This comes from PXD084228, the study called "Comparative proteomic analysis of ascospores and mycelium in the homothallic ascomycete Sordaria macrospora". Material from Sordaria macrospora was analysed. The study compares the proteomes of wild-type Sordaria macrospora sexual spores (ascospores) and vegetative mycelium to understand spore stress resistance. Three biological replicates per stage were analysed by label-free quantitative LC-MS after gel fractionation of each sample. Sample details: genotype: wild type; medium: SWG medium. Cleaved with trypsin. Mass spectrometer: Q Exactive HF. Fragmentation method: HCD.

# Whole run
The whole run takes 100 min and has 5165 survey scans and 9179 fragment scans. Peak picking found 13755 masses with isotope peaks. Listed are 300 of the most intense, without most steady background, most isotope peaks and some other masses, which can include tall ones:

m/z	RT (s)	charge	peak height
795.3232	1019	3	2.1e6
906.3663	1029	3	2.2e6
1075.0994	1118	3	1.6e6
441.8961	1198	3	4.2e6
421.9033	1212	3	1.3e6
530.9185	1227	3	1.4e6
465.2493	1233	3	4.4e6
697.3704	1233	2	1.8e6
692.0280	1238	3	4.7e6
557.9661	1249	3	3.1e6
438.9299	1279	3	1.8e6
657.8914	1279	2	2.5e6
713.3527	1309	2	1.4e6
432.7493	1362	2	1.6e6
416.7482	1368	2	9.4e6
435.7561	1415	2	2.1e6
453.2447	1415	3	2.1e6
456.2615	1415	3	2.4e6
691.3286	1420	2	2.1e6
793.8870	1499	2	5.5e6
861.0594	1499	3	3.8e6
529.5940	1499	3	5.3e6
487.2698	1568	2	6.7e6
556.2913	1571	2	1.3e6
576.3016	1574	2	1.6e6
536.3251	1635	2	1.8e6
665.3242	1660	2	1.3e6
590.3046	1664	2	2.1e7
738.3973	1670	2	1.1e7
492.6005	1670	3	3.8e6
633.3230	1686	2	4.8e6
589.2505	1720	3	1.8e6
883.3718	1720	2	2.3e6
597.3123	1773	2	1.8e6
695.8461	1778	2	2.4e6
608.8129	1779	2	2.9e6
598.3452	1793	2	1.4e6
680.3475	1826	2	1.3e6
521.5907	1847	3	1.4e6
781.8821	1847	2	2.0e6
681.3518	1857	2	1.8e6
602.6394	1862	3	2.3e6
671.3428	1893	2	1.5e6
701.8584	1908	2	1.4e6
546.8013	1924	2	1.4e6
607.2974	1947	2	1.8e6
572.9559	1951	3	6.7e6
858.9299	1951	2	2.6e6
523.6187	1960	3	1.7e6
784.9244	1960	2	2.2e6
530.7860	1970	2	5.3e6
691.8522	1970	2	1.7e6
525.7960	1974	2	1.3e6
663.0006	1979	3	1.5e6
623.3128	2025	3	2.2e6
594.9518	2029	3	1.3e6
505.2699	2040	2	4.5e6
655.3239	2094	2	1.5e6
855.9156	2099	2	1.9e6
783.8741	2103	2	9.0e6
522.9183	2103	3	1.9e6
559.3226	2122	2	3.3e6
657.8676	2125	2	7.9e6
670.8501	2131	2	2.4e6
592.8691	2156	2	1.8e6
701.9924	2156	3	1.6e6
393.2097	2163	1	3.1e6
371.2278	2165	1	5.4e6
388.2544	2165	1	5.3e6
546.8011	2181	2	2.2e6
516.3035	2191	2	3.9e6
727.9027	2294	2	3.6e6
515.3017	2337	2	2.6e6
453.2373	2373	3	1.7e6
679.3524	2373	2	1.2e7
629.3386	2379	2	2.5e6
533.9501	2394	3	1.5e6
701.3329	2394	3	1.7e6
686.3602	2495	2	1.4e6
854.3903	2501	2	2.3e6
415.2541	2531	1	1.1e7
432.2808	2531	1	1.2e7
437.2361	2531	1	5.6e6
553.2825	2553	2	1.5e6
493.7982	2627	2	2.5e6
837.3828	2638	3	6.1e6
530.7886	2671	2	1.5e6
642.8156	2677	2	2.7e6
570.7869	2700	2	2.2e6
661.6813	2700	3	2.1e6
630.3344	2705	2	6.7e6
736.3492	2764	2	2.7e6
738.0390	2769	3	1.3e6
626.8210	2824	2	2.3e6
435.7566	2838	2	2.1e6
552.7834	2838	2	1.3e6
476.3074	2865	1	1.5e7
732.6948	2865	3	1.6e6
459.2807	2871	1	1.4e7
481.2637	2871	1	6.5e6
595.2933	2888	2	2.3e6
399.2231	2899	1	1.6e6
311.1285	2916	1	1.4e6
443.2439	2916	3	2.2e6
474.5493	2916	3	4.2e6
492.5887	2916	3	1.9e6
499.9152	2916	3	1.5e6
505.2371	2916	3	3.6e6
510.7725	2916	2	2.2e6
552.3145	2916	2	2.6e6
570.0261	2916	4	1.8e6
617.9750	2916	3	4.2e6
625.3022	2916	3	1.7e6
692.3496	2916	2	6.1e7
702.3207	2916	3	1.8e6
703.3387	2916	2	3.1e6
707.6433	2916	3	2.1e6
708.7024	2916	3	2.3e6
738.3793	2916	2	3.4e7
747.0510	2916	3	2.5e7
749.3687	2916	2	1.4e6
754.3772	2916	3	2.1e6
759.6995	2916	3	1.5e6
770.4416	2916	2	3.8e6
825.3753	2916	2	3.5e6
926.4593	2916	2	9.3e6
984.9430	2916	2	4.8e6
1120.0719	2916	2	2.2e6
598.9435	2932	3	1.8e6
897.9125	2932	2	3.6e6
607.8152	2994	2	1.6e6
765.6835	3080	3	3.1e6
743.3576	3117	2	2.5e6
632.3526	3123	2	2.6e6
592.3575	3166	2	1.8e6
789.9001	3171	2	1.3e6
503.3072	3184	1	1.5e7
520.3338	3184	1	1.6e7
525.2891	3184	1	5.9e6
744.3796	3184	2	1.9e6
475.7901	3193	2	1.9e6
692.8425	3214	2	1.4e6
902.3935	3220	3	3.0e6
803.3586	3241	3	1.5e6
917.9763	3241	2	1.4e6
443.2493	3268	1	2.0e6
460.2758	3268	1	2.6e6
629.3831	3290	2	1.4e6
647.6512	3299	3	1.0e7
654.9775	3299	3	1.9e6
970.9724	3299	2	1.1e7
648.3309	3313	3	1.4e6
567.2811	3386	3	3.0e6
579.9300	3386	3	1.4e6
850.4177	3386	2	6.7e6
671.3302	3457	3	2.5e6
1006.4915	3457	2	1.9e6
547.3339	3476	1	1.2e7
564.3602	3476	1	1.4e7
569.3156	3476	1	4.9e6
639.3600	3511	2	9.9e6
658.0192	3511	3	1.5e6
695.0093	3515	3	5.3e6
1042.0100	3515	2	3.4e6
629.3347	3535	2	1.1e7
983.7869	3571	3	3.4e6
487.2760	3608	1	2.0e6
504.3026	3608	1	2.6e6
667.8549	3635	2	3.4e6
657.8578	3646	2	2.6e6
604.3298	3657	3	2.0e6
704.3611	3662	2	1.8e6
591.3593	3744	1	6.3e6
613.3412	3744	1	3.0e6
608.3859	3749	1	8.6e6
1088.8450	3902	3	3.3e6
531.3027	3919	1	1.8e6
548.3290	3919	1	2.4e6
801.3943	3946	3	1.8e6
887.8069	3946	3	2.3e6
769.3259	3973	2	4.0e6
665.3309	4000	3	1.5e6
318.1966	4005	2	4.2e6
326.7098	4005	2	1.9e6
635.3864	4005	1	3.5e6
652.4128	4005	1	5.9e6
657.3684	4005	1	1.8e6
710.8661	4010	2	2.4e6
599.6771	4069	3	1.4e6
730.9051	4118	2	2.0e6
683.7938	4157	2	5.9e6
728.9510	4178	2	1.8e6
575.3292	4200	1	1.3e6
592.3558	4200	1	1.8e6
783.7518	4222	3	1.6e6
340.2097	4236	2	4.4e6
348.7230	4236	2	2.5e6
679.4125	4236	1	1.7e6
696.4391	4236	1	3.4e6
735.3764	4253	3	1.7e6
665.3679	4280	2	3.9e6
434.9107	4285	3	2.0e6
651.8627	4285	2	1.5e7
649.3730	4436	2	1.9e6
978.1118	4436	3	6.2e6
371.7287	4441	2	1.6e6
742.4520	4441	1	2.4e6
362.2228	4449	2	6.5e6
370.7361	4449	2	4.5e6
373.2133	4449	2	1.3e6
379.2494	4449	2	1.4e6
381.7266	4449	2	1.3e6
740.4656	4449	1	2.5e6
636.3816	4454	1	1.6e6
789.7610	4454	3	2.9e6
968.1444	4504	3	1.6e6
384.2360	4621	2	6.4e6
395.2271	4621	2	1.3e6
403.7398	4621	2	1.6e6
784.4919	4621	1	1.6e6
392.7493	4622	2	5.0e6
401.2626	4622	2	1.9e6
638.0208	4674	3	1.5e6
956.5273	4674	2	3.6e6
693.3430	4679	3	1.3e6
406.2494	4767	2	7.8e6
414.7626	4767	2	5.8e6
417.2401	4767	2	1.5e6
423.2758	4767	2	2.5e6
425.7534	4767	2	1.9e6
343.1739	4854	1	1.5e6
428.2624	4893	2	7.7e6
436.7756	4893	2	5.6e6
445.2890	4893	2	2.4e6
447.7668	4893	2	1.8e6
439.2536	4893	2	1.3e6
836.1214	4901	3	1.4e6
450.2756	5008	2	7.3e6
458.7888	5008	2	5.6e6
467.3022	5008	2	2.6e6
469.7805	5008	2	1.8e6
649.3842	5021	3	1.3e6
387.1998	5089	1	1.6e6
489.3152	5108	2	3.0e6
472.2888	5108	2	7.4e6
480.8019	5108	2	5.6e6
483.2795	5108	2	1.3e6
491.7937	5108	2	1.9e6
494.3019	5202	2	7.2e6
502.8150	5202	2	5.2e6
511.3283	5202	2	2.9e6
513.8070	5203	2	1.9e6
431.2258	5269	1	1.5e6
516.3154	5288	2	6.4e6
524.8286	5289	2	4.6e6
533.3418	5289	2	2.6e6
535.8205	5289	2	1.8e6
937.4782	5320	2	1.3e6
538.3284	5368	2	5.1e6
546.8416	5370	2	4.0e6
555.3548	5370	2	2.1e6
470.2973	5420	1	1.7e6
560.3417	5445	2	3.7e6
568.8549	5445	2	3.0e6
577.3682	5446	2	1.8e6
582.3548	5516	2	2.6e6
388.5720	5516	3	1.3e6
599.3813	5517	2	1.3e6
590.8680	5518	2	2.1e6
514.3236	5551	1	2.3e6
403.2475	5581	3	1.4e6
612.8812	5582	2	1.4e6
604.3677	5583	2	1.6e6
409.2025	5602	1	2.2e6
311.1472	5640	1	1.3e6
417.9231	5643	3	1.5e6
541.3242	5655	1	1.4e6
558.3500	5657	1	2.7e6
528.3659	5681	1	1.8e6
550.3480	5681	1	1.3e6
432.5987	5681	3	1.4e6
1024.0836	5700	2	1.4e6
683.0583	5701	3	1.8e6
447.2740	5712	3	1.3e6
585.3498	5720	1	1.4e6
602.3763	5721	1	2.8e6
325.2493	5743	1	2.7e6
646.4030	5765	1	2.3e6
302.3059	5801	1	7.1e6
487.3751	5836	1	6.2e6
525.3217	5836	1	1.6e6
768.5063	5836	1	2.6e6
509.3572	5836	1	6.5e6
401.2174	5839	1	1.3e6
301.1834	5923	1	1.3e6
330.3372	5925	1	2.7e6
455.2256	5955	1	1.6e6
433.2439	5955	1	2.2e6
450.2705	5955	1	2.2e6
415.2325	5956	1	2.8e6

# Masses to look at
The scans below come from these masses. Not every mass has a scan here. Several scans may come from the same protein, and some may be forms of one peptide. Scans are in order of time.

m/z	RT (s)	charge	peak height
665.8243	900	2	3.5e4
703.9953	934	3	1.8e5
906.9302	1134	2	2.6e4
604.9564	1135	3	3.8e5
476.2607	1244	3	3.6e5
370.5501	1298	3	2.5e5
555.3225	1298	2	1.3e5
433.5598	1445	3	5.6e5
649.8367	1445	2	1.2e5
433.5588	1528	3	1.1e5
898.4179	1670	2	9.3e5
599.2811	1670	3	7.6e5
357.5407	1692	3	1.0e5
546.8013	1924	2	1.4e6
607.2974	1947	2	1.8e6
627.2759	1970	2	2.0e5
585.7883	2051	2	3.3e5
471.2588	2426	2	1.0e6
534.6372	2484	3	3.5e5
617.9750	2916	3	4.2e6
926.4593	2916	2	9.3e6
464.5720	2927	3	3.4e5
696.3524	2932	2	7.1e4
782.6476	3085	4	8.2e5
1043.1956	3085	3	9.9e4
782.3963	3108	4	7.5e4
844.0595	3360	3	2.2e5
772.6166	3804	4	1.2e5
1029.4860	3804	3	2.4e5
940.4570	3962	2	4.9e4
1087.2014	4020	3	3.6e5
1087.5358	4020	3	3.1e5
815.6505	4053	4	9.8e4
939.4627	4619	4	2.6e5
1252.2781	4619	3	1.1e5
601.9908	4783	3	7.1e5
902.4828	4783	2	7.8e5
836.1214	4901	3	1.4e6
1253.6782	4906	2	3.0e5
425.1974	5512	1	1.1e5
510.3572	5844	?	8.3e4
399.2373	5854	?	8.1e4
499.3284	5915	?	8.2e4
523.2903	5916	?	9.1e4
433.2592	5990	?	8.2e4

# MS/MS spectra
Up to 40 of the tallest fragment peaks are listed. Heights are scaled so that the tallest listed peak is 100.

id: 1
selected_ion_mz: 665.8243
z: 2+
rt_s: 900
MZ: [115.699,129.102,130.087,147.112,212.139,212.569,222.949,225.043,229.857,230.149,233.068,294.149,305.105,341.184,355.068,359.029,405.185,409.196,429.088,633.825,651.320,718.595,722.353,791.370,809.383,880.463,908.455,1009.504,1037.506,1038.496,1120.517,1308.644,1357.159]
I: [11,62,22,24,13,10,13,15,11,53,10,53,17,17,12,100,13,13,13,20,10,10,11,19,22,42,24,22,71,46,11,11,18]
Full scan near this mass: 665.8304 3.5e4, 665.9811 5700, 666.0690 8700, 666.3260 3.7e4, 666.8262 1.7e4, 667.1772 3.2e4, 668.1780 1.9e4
Sequence: RHDLEASVEM[+15.9949]K (0.99)
Protein: Clustered mitochondria protein homolog (CLU1, A0A8S8ZTN5)
Ion assignments:
1037.506	b9
129.102	y1-18
230.149	y2-64
294.149	y2
880.463	a8
147.112	y1
908.455	b8
130.087	y1-17
809.383	b7
1009.504	a9
633.825	precursor-64^2
791.370	b7-18
409.196	b3
405.185	y7^2
722.353	b6
651.320	b5

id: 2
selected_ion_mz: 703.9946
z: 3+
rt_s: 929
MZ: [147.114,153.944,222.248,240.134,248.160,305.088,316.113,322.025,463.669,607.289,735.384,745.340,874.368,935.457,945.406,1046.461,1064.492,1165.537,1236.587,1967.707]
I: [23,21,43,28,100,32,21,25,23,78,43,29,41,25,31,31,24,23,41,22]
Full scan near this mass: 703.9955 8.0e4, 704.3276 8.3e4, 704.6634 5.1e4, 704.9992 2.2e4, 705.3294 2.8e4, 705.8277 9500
Sequence: KEGEEATEATEEAKTEETK (0.99)
Protein: Clustered mitochondria protein homolog (CLU1, A0A8S8ZTN5)
Ion assignments:
248.160	y2
607.289	y5
735.384	y6
1236.587	y11
874.368	b8
945.406	b9
1046.461	b10
745.340	b7
240.134	b2-18
935.457	y8
1064.492	y9
147.114	y1
1165.537	y10
316.113	int(EGE)

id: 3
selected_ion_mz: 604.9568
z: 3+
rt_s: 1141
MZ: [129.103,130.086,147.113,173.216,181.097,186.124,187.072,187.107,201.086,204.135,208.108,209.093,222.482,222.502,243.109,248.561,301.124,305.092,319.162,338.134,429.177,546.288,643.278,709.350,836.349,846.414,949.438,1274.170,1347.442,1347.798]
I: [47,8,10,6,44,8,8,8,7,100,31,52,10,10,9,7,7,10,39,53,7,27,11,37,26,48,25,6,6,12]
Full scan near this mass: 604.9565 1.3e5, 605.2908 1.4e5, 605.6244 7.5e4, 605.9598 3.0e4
Sequence: QPEAGENQIHYGAVDGK (0.90)
Protein: Clustered mitochondria protein homolog (CLU1, A0A8S8ZTN5)
Ion assignments:
204.135	y2
338.134	b3-17
209.093	b2-17
846.414	y8
129.103	y1-18
319.162	y3
709.350	y7
208.108	b2-18
546.288	y6
836.349	b8-18
949.438	b9-18
147.113	y1
243.109	int(NQ)
130.086	y1-17
186.124	y2-18
187.107	y2-17
187.072	int(GE)
429.177	int(GENQ)
201.086	int(EA)

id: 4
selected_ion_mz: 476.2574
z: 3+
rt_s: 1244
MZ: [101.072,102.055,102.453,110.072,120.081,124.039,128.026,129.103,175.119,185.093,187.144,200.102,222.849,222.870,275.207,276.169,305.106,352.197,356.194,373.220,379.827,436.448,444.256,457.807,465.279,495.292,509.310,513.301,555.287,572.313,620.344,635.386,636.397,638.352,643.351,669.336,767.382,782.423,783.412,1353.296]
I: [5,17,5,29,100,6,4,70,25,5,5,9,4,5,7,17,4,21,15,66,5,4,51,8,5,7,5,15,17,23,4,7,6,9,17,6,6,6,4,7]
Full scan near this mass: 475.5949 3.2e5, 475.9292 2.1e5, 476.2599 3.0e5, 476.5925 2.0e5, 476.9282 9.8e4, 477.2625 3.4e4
Sequence: KLSPSFEESFKK (0.90)
Protein: Clustered mitochondria protein homolog (CLU1, A0A8S8ZTN5)
Ion assignments:
120.081	Imm-F
129.103	y1-18
643.351	b6-17
102.055	Imm-E
513.301	b5
638.352	y5
275.207	y2
495.292	b5-18
767.382	y6
509.310	y4
620.344	y5-18
Further peaks fit a co-eluting peptide: LTHLLGM[+15.9949]AQAPTR (3+), giving y1 175.119, b3 352.197, y3 373.220, y4 444.256, b4 465.279, y5 572.313, b6 635.386, b7 782.423

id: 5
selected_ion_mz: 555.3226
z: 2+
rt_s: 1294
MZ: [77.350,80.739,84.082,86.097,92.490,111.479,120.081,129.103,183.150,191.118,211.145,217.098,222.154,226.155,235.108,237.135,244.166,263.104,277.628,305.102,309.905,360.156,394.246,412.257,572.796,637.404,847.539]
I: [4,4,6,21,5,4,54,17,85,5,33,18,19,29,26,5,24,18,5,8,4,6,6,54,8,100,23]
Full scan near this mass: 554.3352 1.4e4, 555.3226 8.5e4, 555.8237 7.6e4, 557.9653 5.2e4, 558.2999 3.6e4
Sequence: FDPLPKPAPK (0.99)
Protein: Clustered mitochondria protein homolog (CLU1, A0A8S8ZTN5)
Ion assignments:
637.404	y6
183.150	int(PL-28)
412.257	y4
120.081	Imm-F
211.145	int(PL)
226.155	y2-18
235.108	a2
244.166	y2
847.539	y8
86.097	Imm-L/I
263.104	b2
129.103	y1-18
360.156	b3
394.246	y4-18
84.082	Imm-K-17

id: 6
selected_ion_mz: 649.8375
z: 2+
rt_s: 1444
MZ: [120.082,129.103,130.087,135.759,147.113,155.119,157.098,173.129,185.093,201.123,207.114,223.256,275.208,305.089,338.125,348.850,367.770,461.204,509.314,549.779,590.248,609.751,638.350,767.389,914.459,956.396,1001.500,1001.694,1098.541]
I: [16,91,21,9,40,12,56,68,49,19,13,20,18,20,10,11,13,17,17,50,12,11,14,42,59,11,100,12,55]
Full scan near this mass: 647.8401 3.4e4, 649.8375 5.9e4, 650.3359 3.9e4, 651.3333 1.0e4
Against scan 4, the neutral mass is about 128.09 Da lighter. Recurring here: that scan's y2, y4, y5 and y6.
Sequence: LSPSFEESFKK (0.99)
Protein: Clustered mitochondria protein homolog (CLU1, A0A8S8ZTN5)
Ion assignments:
1001.500	y8
129.103	y1-18
173.129	a2
914.459	y7
157.098	int(SP-28)
1098.541	y9
549.779	y9^2
185.093	int(SP)
767.389	y6
147.113	y1
130.087	y1-17
201.123	b2
275.208	y2
509.314	y4
461.204	int(PSFE)
120.082	Imm-F
638.350	y5
590.248	int(PSFEE)

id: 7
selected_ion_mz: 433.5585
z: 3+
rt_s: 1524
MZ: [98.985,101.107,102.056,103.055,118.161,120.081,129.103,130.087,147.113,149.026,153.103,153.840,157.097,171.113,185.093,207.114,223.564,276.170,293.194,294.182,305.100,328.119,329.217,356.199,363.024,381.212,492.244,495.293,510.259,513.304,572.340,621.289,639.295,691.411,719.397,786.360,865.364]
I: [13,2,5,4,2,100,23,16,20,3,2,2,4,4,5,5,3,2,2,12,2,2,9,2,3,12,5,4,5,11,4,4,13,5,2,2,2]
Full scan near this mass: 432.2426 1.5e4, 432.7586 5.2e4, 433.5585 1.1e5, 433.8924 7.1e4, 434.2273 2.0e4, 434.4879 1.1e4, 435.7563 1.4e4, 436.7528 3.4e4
Relative to scan 4, this peptide measures about 128.10 Da lighter. Recurring here: scan 4's b5. Shifted by that mass: scan 4's y2 to 147.113 (y1 here), y4 to 381.212 (y3 here), y5 to 510.259 (y4 here), y6 to 639.295 (y5 here).
Sequence: KLSPSFEESFK (0.99)
Protein: Clustered mitochondria protein homolog (CLU1, A0A8S8ZTN5)
Ion assignments:
120.081	Imm-F
129.103	y1-18
147.113	y1
130.087	y1-17
639.295	y5
294.182	y2
381.212	y3
513.304	b5
329.217	b3
102.056	Imm-E
510.259	y4
492.244	y4-18
185.093	int(SP)
495.293	b5-18
157.097	int(SP-28)
621.289	y5-18
276.170	y2-18
786.360	y6
101.107	a1

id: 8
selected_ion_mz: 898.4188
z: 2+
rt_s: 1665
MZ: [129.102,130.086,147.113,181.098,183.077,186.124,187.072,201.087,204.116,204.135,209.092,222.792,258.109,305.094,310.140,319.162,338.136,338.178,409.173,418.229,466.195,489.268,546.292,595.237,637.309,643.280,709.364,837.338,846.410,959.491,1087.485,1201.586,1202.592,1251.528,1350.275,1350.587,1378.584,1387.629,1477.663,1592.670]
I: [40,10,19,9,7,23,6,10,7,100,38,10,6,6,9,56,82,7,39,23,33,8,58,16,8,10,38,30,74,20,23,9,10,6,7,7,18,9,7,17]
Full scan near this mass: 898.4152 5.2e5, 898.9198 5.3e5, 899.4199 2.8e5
Against scan 3, this peptide measures about 17.03 Da lighter. Recurring here: scan 3's y1, y2, y3, y6 and y8.
Sequence: [-17.0265]-QPEAGENQIHYGAVDGK (0.99)
Protein: Clustered mitochondria protein homolog (CLU1, A0A8S8ZTN5)
Ion assignments:
204.135	y2
338.136	b3
846.410	y8
546.292	y6
319.162	y3
129.102	y1-18
409.173	b4
209.092	b2
466.195	b5
837.338	b8
1087.485	b10
186.124	y2-18
418.229	y4
959.491	y9
147.113	y1
595.237	b6
130.086	y1-17
1202.592	y11 isotope
201.087	int(EA)
181.098	a2
1201.586	y11
310.140	a3
489.268	y5
183.077	int(EA-18)
1477.663	b14
187.072	int(GE)
258.109	int(EAG)

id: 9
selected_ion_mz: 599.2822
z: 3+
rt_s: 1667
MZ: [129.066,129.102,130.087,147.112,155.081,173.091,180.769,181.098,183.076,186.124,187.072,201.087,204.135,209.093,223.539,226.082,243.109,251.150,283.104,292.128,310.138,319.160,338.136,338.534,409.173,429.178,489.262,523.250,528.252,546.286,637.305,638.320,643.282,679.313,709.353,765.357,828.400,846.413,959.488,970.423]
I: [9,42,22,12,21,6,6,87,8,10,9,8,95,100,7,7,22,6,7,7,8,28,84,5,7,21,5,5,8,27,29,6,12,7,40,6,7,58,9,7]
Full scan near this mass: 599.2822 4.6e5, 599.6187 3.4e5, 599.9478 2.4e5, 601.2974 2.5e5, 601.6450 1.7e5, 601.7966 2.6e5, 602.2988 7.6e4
Same neutral mass as scan 8, in a different charge state and at about the same time. Shared peaks include that scan's b4, y1, y2, y3, y5, y6, y8 and y9.
Sequence: [-17.0265]-QPEAGENQIHYGAVDGK (0.99)
Protein: Clustered mitochondria protein homolog (CLU1, A0A8S8ZTN5)
Ion assignments:
209.093	b2
204.135	y2
181.098	a2
338.136	b3
846.413	y8
129.102	y1-18
709.353	y7
319.160	y3
546.286	y6
243.109	int(NQ)
130.087	y1-17
147.112	y1
186.124	y2-18
187.072	int(GE)
129.066	int(AG)
959.488	y9
310.138	a3
201.087	int(EA)
183.076	int(EA-18)
292.128	int(YGA)
828.400	y8-18
409.173	b4
251.150	int(IH)
173.091	int(EA-28)
489.262	y5

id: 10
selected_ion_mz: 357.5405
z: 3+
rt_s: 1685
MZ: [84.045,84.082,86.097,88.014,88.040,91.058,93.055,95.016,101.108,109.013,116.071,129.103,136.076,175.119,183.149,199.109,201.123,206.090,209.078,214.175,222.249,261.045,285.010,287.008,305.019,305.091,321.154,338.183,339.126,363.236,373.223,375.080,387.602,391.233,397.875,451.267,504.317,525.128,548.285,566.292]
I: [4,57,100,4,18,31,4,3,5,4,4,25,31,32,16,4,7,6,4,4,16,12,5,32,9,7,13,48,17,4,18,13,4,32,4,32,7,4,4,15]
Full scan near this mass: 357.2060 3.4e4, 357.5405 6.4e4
Sequence: KYVLDLYR selected as M+1 (0.99)
Protein: Clustered mitochondria protein homolog (CLU1, A0A8S8ZTN5)
Ion assignments:
86.097	Imm-L/I
84.082	Imm-K-17
338.183	y2
451.267	y3
175.119	y1
391.233	b3
136.076	Imm-Y
88.040	Imm-D
373.223	b3-18
566.292	y4
321.154	y2-17
504.317	b4
101.108	a1
548.285	y4-18
363.236	a3

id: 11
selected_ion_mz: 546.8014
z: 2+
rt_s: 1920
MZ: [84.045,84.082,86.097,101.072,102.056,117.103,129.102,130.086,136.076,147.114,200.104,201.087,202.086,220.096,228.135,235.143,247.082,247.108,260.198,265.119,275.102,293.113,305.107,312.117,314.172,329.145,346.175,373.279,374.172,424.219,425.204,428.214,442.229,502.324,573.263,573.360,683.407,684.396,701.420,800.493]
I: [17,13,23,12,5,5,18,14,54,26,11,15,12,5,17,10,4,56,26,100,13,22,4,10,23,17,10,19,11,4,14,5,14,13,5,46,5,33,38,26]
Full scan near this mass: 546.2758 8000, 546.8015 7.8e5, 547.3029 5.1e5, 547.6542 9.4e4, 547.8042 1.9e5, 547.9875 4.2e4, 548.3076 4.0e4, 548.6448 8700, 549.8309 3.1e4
Sequence: EYVQAELLK (0.99)
Protein: Clustered mitochondria protein homolog (CLU1, A0A8S8ZTN5)
Ion assignments:
265.119	a2
136.076	Imm-Y
573.360	y5
701.420	y6
684.396	y6-17
260.198	y2
800.493	y7
147.114	y1
314.172	int(AEL)
86.097	Imm-L/I
293.113	b2
373.279	y3
129.102	y1-18
228.135	int(VQ)
84.045	Imm-E-18
329.145	int(QAE)
201.087	int(AE)
442.229	int(QAEL)
130.086	y1-17
275.102	b2-18
84.082	Imm-K-17
502.324	y4
101.072	Imm-Q
374.172	b3-18
200.104	int(QA)
102.056	a1
683.407	y6-18
573.263	b5-18
428.214	int(VQAE)

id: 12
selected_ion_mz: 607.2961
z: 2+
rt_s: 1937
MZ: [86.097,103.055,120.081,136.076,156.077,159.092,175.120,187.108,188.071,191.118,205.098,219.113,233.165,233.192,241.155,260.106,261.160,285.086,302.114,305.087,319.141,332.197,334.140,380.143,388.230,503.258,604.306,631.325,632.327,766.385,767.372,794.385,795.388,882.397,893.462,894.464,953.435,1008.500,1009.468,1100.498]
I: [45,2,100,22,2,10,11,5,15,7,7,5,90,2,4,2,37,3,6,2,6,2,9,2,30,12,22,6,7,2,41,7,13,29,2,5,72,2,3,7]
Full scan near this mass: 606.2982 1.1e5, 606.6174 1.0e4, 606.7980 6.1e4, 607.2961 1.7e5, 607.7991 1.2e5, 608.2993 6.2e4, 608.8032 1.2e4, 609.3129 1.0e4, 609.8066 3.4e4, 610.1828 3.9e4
Sequence: LFADYTDAAAR (0.99)
Protein: Clustered mitochondria protein homolog (CLU1, A0A8S8ZTN5)
Ion assignments:
120.081	Imm-F
233.165	a2
953.435	y9
86.097	Imm-L/I
767.372	y7
261.160	b2
388.230	y4
882.397	y8
604.306	y6
136.076	Imm-Y
503.258	y5
175.120	y1
334.140	int(FAD)
1100.498	y10
191.118	int(FA-28)
219.113	int(FA)
380.143	int(DYT)
332.197	b3

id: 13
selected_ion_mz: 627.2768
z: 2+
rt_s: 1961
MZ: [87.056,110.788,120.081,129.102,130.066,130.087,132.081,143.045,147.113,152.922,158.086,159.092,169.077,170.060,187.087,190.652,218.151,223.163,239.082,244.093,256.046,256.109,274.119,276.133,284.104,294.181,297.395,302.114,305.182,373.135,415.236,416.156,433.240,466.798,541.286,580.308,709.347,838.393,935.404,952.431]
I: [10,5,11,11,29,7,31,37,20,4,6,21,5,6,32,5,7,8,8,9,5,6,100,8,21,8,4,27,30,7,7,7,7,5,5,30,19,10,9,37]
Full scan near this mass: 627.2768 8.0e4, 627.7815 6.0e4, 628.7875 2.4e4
Sequence: DWNEEFQSAK (0.99)
Protein: Clustered mitochondria protein homolog (CLU1, A0A8S8ZTN5)
Ion assignments:
274.119	a2
952.431	y8
305.182	y3
580.308	y5
302.114	b2
284.104	b2-18
159.092	Imm-W
147.113	y1
709.347	y6
120.081	Imm-F
129.102	y1-18
87.056	Imm-N
838.393	y7
935.404	y8-17
244.093	int(NE)
276.133	int(FQ)
373.135	int(NEE)
130.087	y1-17
416.156	b3
218.151	y2
415.236	y4-18
433.240	y4

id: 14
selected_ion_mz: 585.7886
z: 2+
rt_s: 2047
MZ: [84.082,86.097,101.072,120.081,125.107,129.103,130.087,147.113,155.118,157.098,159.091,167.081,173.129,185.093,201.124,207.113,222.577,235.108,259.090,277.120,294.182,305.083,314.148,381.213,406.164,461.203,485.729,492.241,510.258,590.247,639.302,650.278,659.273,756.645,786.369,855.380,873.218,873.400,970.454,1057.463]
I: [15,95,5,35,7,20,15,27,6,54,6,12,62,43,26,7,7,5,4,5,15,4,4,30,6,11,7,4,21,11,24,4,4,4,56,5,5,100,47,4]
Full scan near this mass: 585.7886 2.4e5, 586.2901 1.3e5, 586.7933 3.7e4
Relative to scan 7, this peptide measures about 128.09 Da lighter. Recurring here: scan 7's y1, y2, y3, y4, y5 and y6. Shifted by that mass: scan 7's b3 to 201.124 (b2 here).
Sequence: LSPSFEESFK (0.99)
Protein: Clustered mitochondria protein homolog (CLU1, A0A8S8ZTN5)
Ion assignments:
873.400	y7
86.097	Imm-L/I
173.129	a2
786.369	y6
157.098	int(SP-28)
970.454	y8
185.093	int(SP)
120.081	Imm-F
381.213	y3
147.113	y1
201.124	b2
639.302	y5
510.258	y4
129.103	y1-18
84.082	Imm-K-17
294.182	y2
130.087	y1-17
167.081	int(SP-18)
461.203	int(PSFE)
590.247	int(PSFEE)
485.729	y8^2
207.113	int(SF-28)
406.164	int(FEE)
277.120	int(FE)
235.108	int(SF)
855.380	y7-18
492.241	y4-18

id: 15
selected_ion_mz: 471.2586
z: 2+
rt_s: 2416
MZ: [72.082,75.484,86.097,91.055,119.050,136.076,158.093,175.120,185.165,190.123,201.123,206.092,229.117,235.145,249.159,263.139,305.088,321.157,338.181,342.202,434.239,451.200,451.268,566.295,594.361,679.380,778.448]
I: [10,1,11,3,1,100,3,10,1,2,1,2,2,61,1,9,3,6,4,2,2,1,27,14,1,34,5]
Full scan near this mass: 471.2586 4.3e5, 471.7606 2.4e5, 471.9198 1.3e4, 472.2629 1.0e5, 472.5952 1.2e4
Sequence: YVLDLYR (0.99)
Protein: Clustered mitochondria protein homolog (CLU1, A0A8S8ZTN5)
Ion assignments:
136.076	Imm-Y
235.145	a2
679.380	y5
451.268	y3
566.295	y4
86.097	Imm-L/I
72.082	Imm-V
175.120	y1
263.139	b2
321.157	y2-17
778.448	y6
338.181	y2
158.093	y1-17
342.202	int(LDL)
229.117	int(LD)
434.239	y3-17
201.123	int(LD-28)

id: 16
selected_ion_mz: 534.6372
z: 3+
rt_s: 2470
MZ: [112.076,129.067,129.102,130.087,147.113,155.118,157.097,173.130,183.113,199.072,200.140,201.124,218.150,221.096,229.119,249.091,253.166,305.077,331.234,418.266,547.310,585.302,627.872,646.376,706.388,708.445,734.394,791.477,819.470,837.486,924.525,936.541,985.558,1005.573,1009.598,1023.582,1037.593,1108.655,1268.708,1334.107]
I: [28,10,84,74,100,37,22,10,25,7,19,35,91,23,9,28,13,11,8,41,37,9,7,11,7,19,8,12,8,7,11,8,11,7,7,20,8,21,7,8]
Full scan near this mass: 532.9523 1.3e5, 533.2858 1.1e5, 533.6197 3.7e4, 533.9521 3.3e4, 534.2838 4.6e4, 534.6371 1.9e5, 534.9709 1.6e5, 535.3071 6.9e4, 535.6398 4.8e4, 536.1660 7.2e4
Sequence: M[+15.9949]TVLRPELVESLAK (0.99)
Protein: Clustered mitochondria protein homolog (CLU1, A0A8S8ZTN5)
Ion assignments:
147.113	y1
218.150	y2
129.102	y1-18
130.087	y1-17
418.266	y4
547.310	y5
201.124	y2-17
249.091	b2
221.096	a2
200.140	y2-18
985.558	y9
646.376	y6
229.119	int(VE)
331.234	y3
627.872	y11^2

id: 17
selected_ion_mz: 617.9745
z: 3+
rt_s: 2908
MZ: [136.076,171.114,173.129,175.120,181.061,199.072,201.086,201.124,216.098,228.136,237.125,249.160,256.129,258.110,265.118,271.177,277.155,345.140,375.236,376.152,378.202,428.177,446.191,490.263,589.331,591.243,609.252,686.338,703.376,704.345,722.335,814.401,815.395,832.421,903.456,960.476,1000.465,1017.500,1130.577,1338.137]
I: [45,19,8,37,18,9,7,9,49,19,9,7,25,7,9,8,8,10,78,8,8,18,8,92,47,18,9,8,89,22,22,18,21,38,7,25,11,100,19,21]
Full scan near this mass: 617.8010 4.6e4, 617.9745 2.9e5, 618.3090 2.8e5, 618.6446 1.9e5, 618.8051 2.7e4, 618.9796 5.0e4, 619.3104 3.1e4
Sequence: SQETYLLGGAENVDSLR (0.99)
Protein: Clustered mitochondria protein homolog (CLU1, A0A8S8ZTN5)
Ion assignments:
1017.500	y10
490.263	y4
703.376	y6
375.236	y3
216.098	b2
589.331	y5
136.076	Imm-Y
832.421	y7
175.120	y1
960.476	y9
722.335	b6
815.395	y7-17
228.136	int(LGG)
1130.577	y11
171.114	int(LG)
428.177	b4-18
814.401	y7-18
591.243	b5-18
1000.465	y10-17
345.140	b3
265.118	int(TY)
237.125	y4-17^2
609.252	b5
201.124	int(SL)
199.072	b2-17
271.177	y2-17
173.129	int(SL-28)
446.191	b4
277.155	int(YL)
378.202	int(TYL)
249.160	int(YL-28)
258.110	int(QE)
903.456	y8
201.086	int(AE)

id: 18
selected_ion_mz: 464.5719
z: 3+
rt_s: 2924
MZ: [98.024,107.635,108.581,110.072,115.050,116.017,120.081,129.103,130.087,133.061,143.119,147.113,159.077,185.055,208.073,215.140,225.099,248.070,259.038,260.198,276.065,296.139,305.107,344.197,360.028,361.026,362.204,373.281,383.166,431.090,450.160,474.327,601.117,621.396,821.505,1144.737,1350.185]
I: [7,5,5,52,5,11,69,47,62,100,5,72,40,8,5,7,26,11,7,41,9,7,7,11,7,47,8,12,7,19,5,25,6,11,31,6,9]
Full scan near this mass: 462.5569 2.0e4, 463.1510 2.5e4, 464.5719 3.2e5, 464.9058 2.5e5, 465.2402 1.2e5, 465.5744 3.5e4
Sequence: DC[+57.0215]ASHSLFTLLK (0.99)
Protein: Clustered mitochondria protein homolog (CLU1, A0A8S8ZTN5)
Ion assignments:
147.113	y1
120.081	Imm-F
130.087	y1-17
110.072	Imm-H
129.103	y1-18
260.198	y2
159.077	int(AS)
821.505	y7
225.099	int(SH)
474.327	y4
373.281	y3
248.070	a2
621.396	y5
276.065	b2
383.166	int(ASHS)
215.140	int(TL)

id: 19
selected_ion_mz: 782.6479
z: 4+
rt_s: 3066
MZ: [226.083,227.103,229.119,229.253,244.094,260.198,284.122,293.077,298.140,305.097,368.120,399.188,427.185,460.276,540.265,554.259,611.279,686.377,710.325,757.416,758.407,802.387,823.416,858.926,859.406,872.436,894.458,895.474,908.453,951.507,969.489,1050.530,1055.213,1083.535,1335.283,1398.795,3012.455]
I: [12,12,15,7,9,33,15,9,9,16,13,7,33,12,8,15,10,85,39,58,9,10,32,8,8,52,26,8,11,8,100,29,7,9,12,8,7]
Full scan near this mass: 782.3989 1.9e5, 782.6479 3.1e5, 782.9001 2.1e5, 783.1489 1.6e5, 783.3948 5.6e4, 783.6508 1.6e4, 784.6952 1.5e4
Sequence: TDTVHGVLAGVSVHDDIVVENPDAPEAEIK selected as M+1 (0.98)
Protein: Clustered mitochondria protein homolog (CLU1, A0A8S8ZTN5)
Ion assignments:
969.489	y9
686.377	y6
757.416	y7
872.436	y8
260.198	y2
427.185	int(PEAE)
823.416	b8
894.458	b9
284.122	int(PDA)
554.259	b5
229.119	int(DI)
368.120	int(HDD)
227.103	int(PE)
460.276	y4
226.083	int(EN-18)
908.453	b18^2
611.279	b6
802.387	b16^2
244.094	int(EN)
298.140	int(APE)
1083.535	y10
540.265	int(PEAEI)
951.507	b10
858.926	b17^2
399.188	b4-18

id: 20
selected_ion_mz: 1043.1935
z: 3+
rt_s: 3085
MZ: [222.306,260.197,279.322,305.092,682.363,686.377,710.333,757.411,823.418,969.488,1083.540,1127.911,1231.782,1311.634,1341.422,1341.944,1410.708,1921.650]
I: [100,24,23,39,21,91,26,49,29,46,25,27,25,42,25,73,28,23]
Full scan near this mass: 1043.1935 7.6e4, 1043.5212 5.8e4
Sequence: TDTVHGVLAGVSVHDDIVVENPDAPEAEIK selected as M+1 (0.90)
Protein: Clustered mitochondria protein homolog (CLU1, A0A8S8ZTN5)
Ion assignments:
686.377	y6
757.411	y7
969.488	y9
1311.634	y12
823.418	b8
1410.708	y13
710.333	b7
1083.540	y10
260.197	y2

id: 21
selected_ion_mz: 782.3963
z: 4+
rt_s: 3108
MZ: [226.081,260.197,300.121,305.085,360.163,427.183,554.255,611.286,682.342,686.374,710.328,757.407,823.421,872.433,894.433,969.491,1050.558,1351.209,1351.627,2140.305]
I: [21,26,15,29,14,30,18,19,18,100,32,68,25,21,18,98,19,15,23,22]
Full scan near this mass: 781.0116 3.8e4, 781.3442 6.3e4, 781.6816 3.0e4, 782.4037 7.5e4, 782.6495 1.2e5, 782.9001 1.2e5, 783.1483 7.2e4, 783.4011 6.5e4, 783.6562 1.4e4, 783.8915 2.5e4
Sequence: TDTVHGVLAGVSVHDDIVVENPDAPEAEIK (0.90)
Protein: Clustered mitochondria protein homolog (CLU1, A0A8S8ZTN5)
Ion assignments:
686.374	y6
969.491	y9
757.407	y7
427.183	int(PEAE)
260.197	y2
823.421	b8
872.433	y8
611.286	b6
1050.558	b11
554.255	b5
300.121	b3-18

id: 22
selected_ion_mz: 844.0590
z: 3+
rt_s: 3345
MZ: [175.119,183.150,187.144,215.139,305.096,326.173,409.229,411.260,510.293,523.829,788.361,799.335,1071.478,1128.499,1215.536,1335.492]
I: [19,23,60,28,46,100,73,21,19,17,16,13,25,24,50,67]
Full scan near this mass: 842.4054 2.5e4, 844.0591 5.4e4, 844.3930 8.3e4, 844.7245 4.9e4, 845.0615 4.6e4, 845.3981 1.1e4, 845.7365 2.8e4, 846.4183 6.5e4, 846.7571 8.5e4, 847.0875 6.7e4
Sequence: ITPLDIAWM[+15.9949]EESGPEGSEYPHR (0.90)
Protein: Clustered mitochondria protein homolog (CLU1, A0A8S8ZTN5)
Ion assignments:
409.229	y3
187.144	a2
1215.536	y11
215.139	b2
1071.478	y9
1128.499	y10
175.119	y1
510.293	int(PLDIA)
788.361	y6

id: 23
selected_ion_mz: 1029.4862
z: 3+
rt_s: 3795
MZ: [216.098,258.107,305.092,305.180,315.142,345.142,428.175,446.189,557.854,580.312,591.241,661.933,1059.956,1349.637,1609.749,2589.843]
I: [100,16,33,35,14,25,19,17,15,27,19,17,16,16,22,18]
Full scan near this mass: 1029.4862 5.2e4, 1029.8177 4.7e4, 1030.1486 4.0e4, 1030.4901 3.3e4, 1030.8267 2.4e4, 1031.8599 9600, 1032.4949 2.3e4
Relative to scan 17, the neutral mass is about 1234.54 Da heavier. Recurring here: that scan's b2, b3 and b4. Moved by the same mass: scan 17's y3 to 1609.749 (y13 here).
Sequence: SQETYLLGGAENVDSLRDWNEEFQSAK (0.60)
Protein: Clustered mitochondria protein homolog (CLU1, A0A8S8ZTN5), if the peptide is right
Ion assignments:
216.098	b2
305.180	y3
580.312	y5
345.142	b3
1609.749	y13
428.175	b4-18
591.241	b5-18
446.189	b4
258.107	int(QE)

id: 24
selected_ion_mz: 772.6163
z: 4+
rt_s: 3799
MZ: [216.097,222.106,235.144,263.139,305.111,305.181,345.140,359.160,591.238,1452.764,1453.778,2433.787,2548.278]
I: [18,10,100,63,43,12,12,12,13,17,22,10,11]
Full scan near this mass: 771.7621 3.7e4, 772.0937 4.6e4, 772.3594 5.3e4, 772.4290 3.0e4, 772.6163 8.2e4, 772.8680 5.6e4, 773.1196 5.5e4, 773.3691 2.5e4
Sequence: SQETYLLGGAENVDSLRDWNEEFQSAK selected as M+1 (0.55)
Protein: Clustered mitochondria protein homolog (CLU1, A0A8S8ZTN5), if the peptide is right
Ion assignments:
216.097	b2
591.238	b5-18
305.181	y3
345.140	b3

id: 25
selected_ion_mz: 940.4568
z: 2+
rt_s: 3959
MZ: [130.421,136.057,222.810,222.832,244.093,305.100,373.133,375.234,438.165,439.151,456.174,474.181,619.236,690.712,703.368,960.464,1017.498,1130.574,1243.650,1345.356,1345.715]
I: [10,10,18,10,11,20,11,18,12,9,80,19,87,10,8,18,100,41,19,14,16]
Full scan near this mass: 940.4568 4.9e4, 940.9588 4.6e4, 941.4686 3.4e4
Compared with scan 17, the neutral mass is about 28.00 Da heavier. Shared peaks include scan 17's y3, y6, y9, y10 and y11. Shifted by that mass: that scan's b2 to 244.093, b3 to 373.133, b4 to 474.181.
Sequence: [+27.9949]-SQETYLLGGAENVDSLR (0.85)
Protein: Clustered mitochondria protein homolog (CLU1, A0A8S8ZTN5)
Ion assignments:
1017.498	y10
619.236	b5-18
456.174	b4-18
1130.574	y11
1243.650	y12
474.181	b4
375.234	y3
960.464	y9
373.133	b3
244.093	b2
703.368	y6

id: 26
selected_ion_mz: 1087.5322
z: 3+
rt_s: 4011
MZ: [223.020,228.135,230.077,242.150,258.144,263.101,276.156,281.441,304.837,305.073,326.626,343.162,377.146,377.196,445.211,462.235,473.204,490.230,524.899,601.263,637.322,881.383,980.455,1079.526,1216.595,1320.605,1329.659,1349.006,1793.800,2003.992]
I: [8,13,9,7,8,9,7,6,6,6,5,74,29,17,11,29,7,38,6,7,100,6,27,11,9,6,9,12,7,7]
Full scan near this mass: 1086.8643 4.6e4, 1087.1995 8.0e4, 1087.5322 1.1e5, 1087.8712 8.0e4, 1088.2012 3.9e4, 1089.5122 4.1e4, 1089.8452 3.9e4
Sequence: INDFIQVSDVEGLEN[+0.9840]GAQLHVVEDPYTEK selected as M+1 (0.55) / INDFIQVSDVEGLENGAQLHVVEDPYTEK selected as M+2 (0.25)
Protein: Clustered mitochondria protein homolog (CLU1, A0A8S8ZTN5)
Ion assignments, taking the likeliest candidate:
637.322	y5
343.162	b3
490.230	b4
377.146	int(NDF)
462.235	a4
980.455	y8
377.196	y3
228.135	b2
1079.526	y9
263.101	int(DF)
230.077	int(ND)
1216.595	y10
1329.659	y11
258.144	y2-18
473.204	b4-17
242.150	int(IQ)
276.156	y2
1320.605	y24-17^2
881.383	y7

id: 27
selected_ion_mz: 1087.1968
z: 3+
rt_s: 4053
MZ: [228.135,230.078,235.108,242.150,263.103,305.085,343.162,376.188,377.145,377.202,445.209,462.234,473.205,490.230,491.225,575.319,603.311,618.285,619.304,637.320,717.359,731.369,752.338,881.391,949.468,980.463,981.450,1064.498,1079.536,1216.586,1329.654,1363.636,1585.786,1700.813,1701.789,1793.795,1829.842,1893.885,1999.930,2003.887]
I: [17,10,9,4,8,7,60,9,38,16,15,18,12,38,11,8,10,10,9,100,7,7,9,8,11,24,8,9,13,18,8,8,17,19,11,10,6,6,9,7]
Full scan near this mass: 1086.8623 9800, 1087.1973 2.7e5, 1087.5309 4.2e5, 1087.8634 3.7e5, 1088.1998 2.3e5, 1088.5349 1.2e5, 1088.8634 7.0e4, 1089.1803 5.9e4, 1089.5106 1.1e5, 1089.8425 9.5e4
Sequence: INDFIQVSDVEGLEN[+0.9840]GAQLHVVEDPYTEK (0.98)
Protein: Clustered mitochondria protein homolog (CLU1, A0A8S8ZTN5)
Ion assignments:
637.320	y5
343.162	b3
490.230	b4
377.145	int(NDF)
980.463	y8
1700.813	y15
462.234	a4
1216.586	y10
228.135	b2
1585.786	y14
377.202	y3
1079.536	y9
473.205	b4-17
230.078	int(ND)
603.311	b5
619.304	y5-18
235.108	int(DF-28)
752.338	y6
1999.930	y18
376.188	int(DFI)
881.391	y7
575.319	a5
263.103	int(DF)
1329.654	y11
731.369	b6
1829.842	y16
242.150	int(IQ)

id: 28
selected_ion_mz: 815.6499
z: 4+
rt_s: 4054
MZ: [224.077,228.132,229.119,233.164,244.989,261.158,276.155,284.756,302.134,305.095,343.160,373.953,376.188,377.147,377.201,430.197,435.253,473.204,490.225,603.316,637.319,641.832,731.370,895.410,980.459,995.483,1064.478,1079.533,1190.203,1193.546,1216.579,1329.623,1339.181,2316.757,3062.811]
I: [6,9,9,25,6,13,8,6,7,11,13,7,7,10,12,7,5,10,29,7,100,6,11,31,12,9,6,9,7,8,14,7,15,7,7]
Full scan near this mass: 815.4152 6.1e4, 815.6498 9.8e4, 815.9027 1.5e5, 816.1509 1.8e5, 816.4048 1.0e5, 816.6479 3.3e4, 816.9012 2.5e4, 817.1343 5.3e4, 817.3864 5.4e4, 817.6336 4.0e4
Same neutral mass as scan 27, in a different charge state and at about the same time. Shared peaks include that scan's b4, b5, b6, y3, y5, y8, y9 and y10.
Sequence: INDFIQVSDVEGLEN[+0.9840]GAQLHVVEDPYTEK (0.60) / INDFIQVSDVEGLENGAQLHVVEDPYTEK selected as M+1 (0.25)
Protein: Clustered mitochondria protein homolog (CLU1, A0A8S8ZTN5)
Ion assignments, taking the likeliest candidate:
637.319	y5
490.225	b4
233.164	int(FI-28)
1216.579	y10
343.160	b3
261.158	int(FI)
377.201	y3
980.459	y8
731.370	b6
473.204	b4-17
377.147	int(NDF)
1079.533	y9
229.119	int(VE)
228.132	b2
276.155	y2
603.316	b5
302.134	int(VSD)
376.188	int(DFI)

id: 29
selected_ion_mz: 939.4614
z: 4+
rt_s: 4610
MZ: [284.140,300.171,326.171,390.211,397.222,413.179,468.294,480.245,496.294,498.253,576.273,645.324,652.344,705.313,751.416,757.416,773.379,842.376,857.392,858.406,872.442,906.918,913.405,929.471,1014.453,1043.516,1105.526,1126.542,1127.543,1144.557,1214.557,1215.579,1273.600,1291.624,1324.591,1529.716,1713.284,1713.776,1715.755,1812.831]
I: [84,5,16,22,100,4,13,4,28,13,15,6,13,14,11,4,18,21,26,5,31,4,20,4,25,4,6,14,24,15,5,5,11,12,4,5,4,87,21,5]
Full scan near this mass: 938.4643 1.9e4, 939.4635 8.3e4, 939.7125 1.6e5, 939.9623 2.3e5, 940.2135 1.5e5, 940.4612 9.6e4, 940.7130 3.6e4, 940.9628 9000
Sequence: DPLATFQVGNTFPSAPWLVPSNNSSLTAHEADNTR (0.98)
Protein: Clustered mitochondria protein homolog (CLU1, A0A8S8ZTN5)
Ion assignments:
397.222	int(PWL)
1713.776	y16
284.140	int(PW)
872.442	b8
496.294	int(PWLV)
857.392	y16^2
1014.453	y9
1127.543	y10
390.211	y3
842.376	y7
913.405	y8
773.379	b7
326.171	b3
576.273	y5
1144.557	b11
705.313	y6
1126.542	b11-18
652.344	int(PSAPWL)
498.253	b5
1291.624	b12
1273.600	b12-18
645.324	b6
300.171	int(WL)
1812.831	y17
1214.557	y11
1529.716	y14
906.918	y17^2
480.245	b5-18
929.471	b9
1043.516	b10
413.179	y7-17^2

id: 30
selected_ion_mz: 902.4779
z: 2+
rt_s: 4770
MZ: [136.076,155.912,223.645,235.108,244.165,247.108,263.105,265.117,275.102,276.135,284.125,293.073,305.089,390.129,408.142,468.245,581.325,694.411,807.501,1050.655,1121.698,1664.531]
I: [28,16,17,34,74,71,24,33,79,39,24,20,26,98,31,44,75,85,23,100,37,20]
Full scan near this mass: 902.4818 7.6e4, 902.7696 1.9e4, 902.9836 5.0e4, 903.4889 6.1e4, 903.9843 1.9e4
Sequence: EYDFQAPADLAILLPK (0.90)
Protein: Clustered mitochondria protein homolog (CLU1, A0A8S8ZTN5)
Ion assignments:
1050.655	y10
390.129	b3-18
275.102	b2-18
581.325	int(PADLAI)
244.165	y2
468.245	int(PADLA)
276.135	int(FQ)
1121.698	y11
235.108	int(DF-28)
265.117	a2
408.142	b3
136.076	Imm-Y
263.105	int(DF)
284.125	int(PAD)

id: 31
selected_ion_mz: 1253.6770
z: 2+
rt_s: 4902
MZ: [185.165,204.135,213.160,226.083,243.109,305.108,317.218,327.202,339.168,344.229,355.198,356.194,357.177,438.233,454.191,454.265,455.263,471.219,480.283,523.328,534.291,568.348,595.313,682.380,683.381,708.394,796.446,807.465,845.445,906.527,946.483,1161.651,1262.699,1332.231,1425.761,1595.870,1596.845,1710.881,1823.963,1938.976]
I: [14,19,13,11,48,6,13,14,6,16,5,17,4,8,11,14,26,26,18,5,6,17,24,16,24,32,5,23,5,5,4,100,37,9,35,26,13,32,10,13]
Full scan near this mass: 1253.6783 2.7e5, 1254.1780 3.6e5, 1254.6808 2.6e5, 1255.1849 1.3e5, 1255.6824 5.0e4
Sequence: LVNQLDIDGLYTPGTVVIDYLGK (0.99)
Protein: Clustered mitochondria protein homolog (CLU1, A0A8S8ZTN5)
Ion assignments:
1161.651	y11
243.109	int(NQ)
1262.699	y12
1425.761	y13
708.394	y6
1710.881	y16
1595.870	y15
455.263	b4
471.219	int(NQLD)
683.381	b6
595.313	y5
807.465	y7
204.135	y2
480.283	y4
568.348	b5
356.194	int(NQL)
185.165	a2
327.202	b3
454.265	int(PGTVV)
213.160	b2
1938.976	y18
317.218	y3
1823.963	y17
438.233	b4-17
796.446	b7
355.198	int(PGTV)
906.527	y8
357.177	int(QLD)

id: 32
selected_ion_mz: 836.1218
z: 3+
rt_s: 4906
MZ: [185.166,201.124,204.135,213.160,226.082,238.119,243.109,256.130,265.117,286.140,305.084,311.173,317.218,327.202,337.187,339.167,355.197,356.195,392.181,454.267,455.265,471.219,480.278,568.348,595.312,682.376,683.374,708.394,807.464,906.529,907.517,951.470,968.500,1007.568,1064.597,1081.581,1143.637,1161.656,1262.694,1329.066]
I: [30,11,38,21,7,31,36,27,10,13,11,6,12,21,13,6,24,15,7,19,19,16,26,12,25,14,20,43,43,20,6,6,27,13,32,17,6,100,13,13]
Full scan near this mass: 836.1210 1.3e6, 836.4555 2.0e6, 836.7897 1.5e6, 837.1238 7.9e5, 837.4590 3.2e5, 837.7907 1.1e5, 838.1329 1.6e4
Same neutral mass as scan 31, in a different charge state and at about the same time. Shared peaks include scan 31's y3, y4, y5, y6, y7, y8, y11 and y12.
Sequence: LVNQLDIDGLYTPGTVVIDYLGK (0.99)
Protein: Clustered mitochondria protein homolog (CLU1, A0A8S8ZTN5)
Ion assignments:
1161.656	y11
807.464	y7
708.394	y6
204.135	y2
243.109	int(NQ)
1064.597	y10
238.119	int(TPG-18)
185.166	a2
968.500	b9
256.130	int(TPG)
480.278	y4
595.312	y5
355.197	int(PGTV)
327.202	b3
213.160	b2
683.374	b6
906.529	y8
455.265	b4
454.267	int(PGTVV)
1081.581	b10
471.219	int(NQLD)
356.195	int(NQL)
1262.694	y12
286.140	int(IDG)
1007.568	y9
317.218	y3
568.348	b5
201.124	int(TV)
265.117	int(YT)
392.181	int(IDY)
1143.637	y11-18
951.470	b9-17

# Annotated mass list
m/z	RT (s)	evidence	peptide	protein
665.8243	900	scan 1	RHDLEASVEM[+15.9949]K	CLU1
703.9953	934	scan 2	KEGEEATEATEEAKTEETK	CLU1
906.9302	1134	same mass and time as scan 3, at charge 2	QPEAGENQIHYGAVDGK	CLU1
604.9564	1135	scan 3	QPEAGENQIHYGAVDGK	CLU1
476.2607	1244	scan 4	KLSPSFEESFKK	CLU1
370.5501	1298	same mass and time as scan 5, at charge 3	FDPLPKPAPK	CLU1
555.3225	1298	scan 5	FDPLPKPAPK	CLU1
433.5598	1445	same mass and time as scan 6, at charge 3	LSPSFEESFKK	CLU1
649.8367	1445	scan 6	LSPSFEESFKK	CLU1
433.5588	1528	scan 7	KLSPSFEESFK	CLU1
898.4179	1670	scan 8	[-17.0265]-QPEAGENQIHYGAVDGK	CLU1
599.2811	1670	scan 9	[-17.0265]-QPEAGENQIHYGAVDGK	CLU1
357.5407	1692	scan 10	KYVLDLYR selected as M+1	CLU1
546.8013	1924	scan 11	EYVQAELLK	CLU1
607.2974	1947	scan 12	LFADYTDAAAR	CLU1
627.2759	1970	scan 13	DWNEEFQSAK	CLU1
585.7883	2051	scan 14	LSPSFEESFK	CLU1
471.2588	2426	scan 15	YVLDLYR	CLU1
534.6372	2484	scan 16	M[+15.9949]TVLRPELVESLAK	CLU1
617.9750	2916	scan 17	SQETYLLGGAENVDSLR	CLU1
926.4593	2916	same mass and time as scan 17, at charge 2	SQETYLLGGAENVDSLR	CLU1
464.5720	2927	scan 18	DC[+57.0215]ASHSLFTLLK	CLU1
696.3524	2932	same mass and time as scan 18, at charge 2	DC[+57.0215]ASHSLFTLLK	CLU1
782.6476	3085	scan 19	TDTVHGVLAGVSVHDDIVVENPDAPEAEIK selected as M+1	CLU1
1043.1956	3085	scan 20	TDTVHGVLAGVSVHDDIVVENPDAPEAEIK selected as M+1	CLU1
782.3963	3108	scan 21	TDTVHGVLAGVSVHDDIVVENPDAPEAEIK	CLU1
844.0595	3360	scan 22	ITPLDIAWM[+15.9949]EESGPEGSEYPHR	CLU1
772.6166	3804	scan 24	SQETYLLGGAENVDSLRDWNEEFQSAK selected as M+1 (uncertain)	CLU1, if the peptide is right
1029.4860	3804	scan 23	SQETYLLGGAENVDSLRDWNEEFQSAK (uncertain)	CLU1, if the peptide is right
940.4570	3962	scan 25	[+27.9949]-SQETYLLGGAENVDSLR	CLU1
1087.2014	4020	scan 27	INDFIQVSDVEGLEN[+0.9840]GAQLHVVEDPYTEK	CLU1
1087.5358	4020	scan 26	INDFIQVSDVEGLEN[+0.9840]GAQLHVVEDPYTEK selected as M+1 (uncertain)	CLU1
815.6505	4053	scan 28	INDFIQVSDVEGLEN[+0.9840]GAQLHVVEDPYTEK (uncertain)	CLU1
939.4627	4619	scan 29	DPLATFQVGNTFPSAPWLVPSNNSSLTAHEADNTR	CLU1
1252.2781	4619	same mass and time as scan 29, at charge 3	DPLATFQVGNTFPSAPWLVPSNNSSLTAHEADNTR	CLU1
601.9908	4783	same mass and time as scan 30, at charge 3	EYDFQAPADLAILLPK	CLU1
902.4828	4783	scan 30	EYDFQAPADLAILLPK	CLU1
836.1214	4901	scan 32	LVNQLDIDGLYTPGTVVIDYLGK	CLU1
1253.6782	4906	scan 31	LVNQLDIDGLYTPGTVVIDYLGK	CLU1
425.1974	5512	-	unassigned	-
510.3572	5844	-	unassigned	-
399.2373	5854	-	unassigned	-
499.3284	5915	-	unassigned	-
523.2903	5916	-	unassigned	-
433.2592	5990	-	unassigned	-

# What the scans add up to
- Scans 1, 2, 3, 4, 5, 6, 7, 8, 9, 10, 11, 12, 13, 14, 15, 16, 17, 18, 19, 20, 21, 22, 25, 26, 27, 28, 29, 30, 31 and 32: 22 peptides of Clustered mitochondria protein homolog (CLU1, A0A8S8ZTN5). These scans cover residues 32-60, 80-125, 172-205, 214-275, 295-305, 368-390, 404-420, 454-464, 473-516, 521-529 and 540-558 of its 1199 residues. Scans 23 and 24 may belong here too.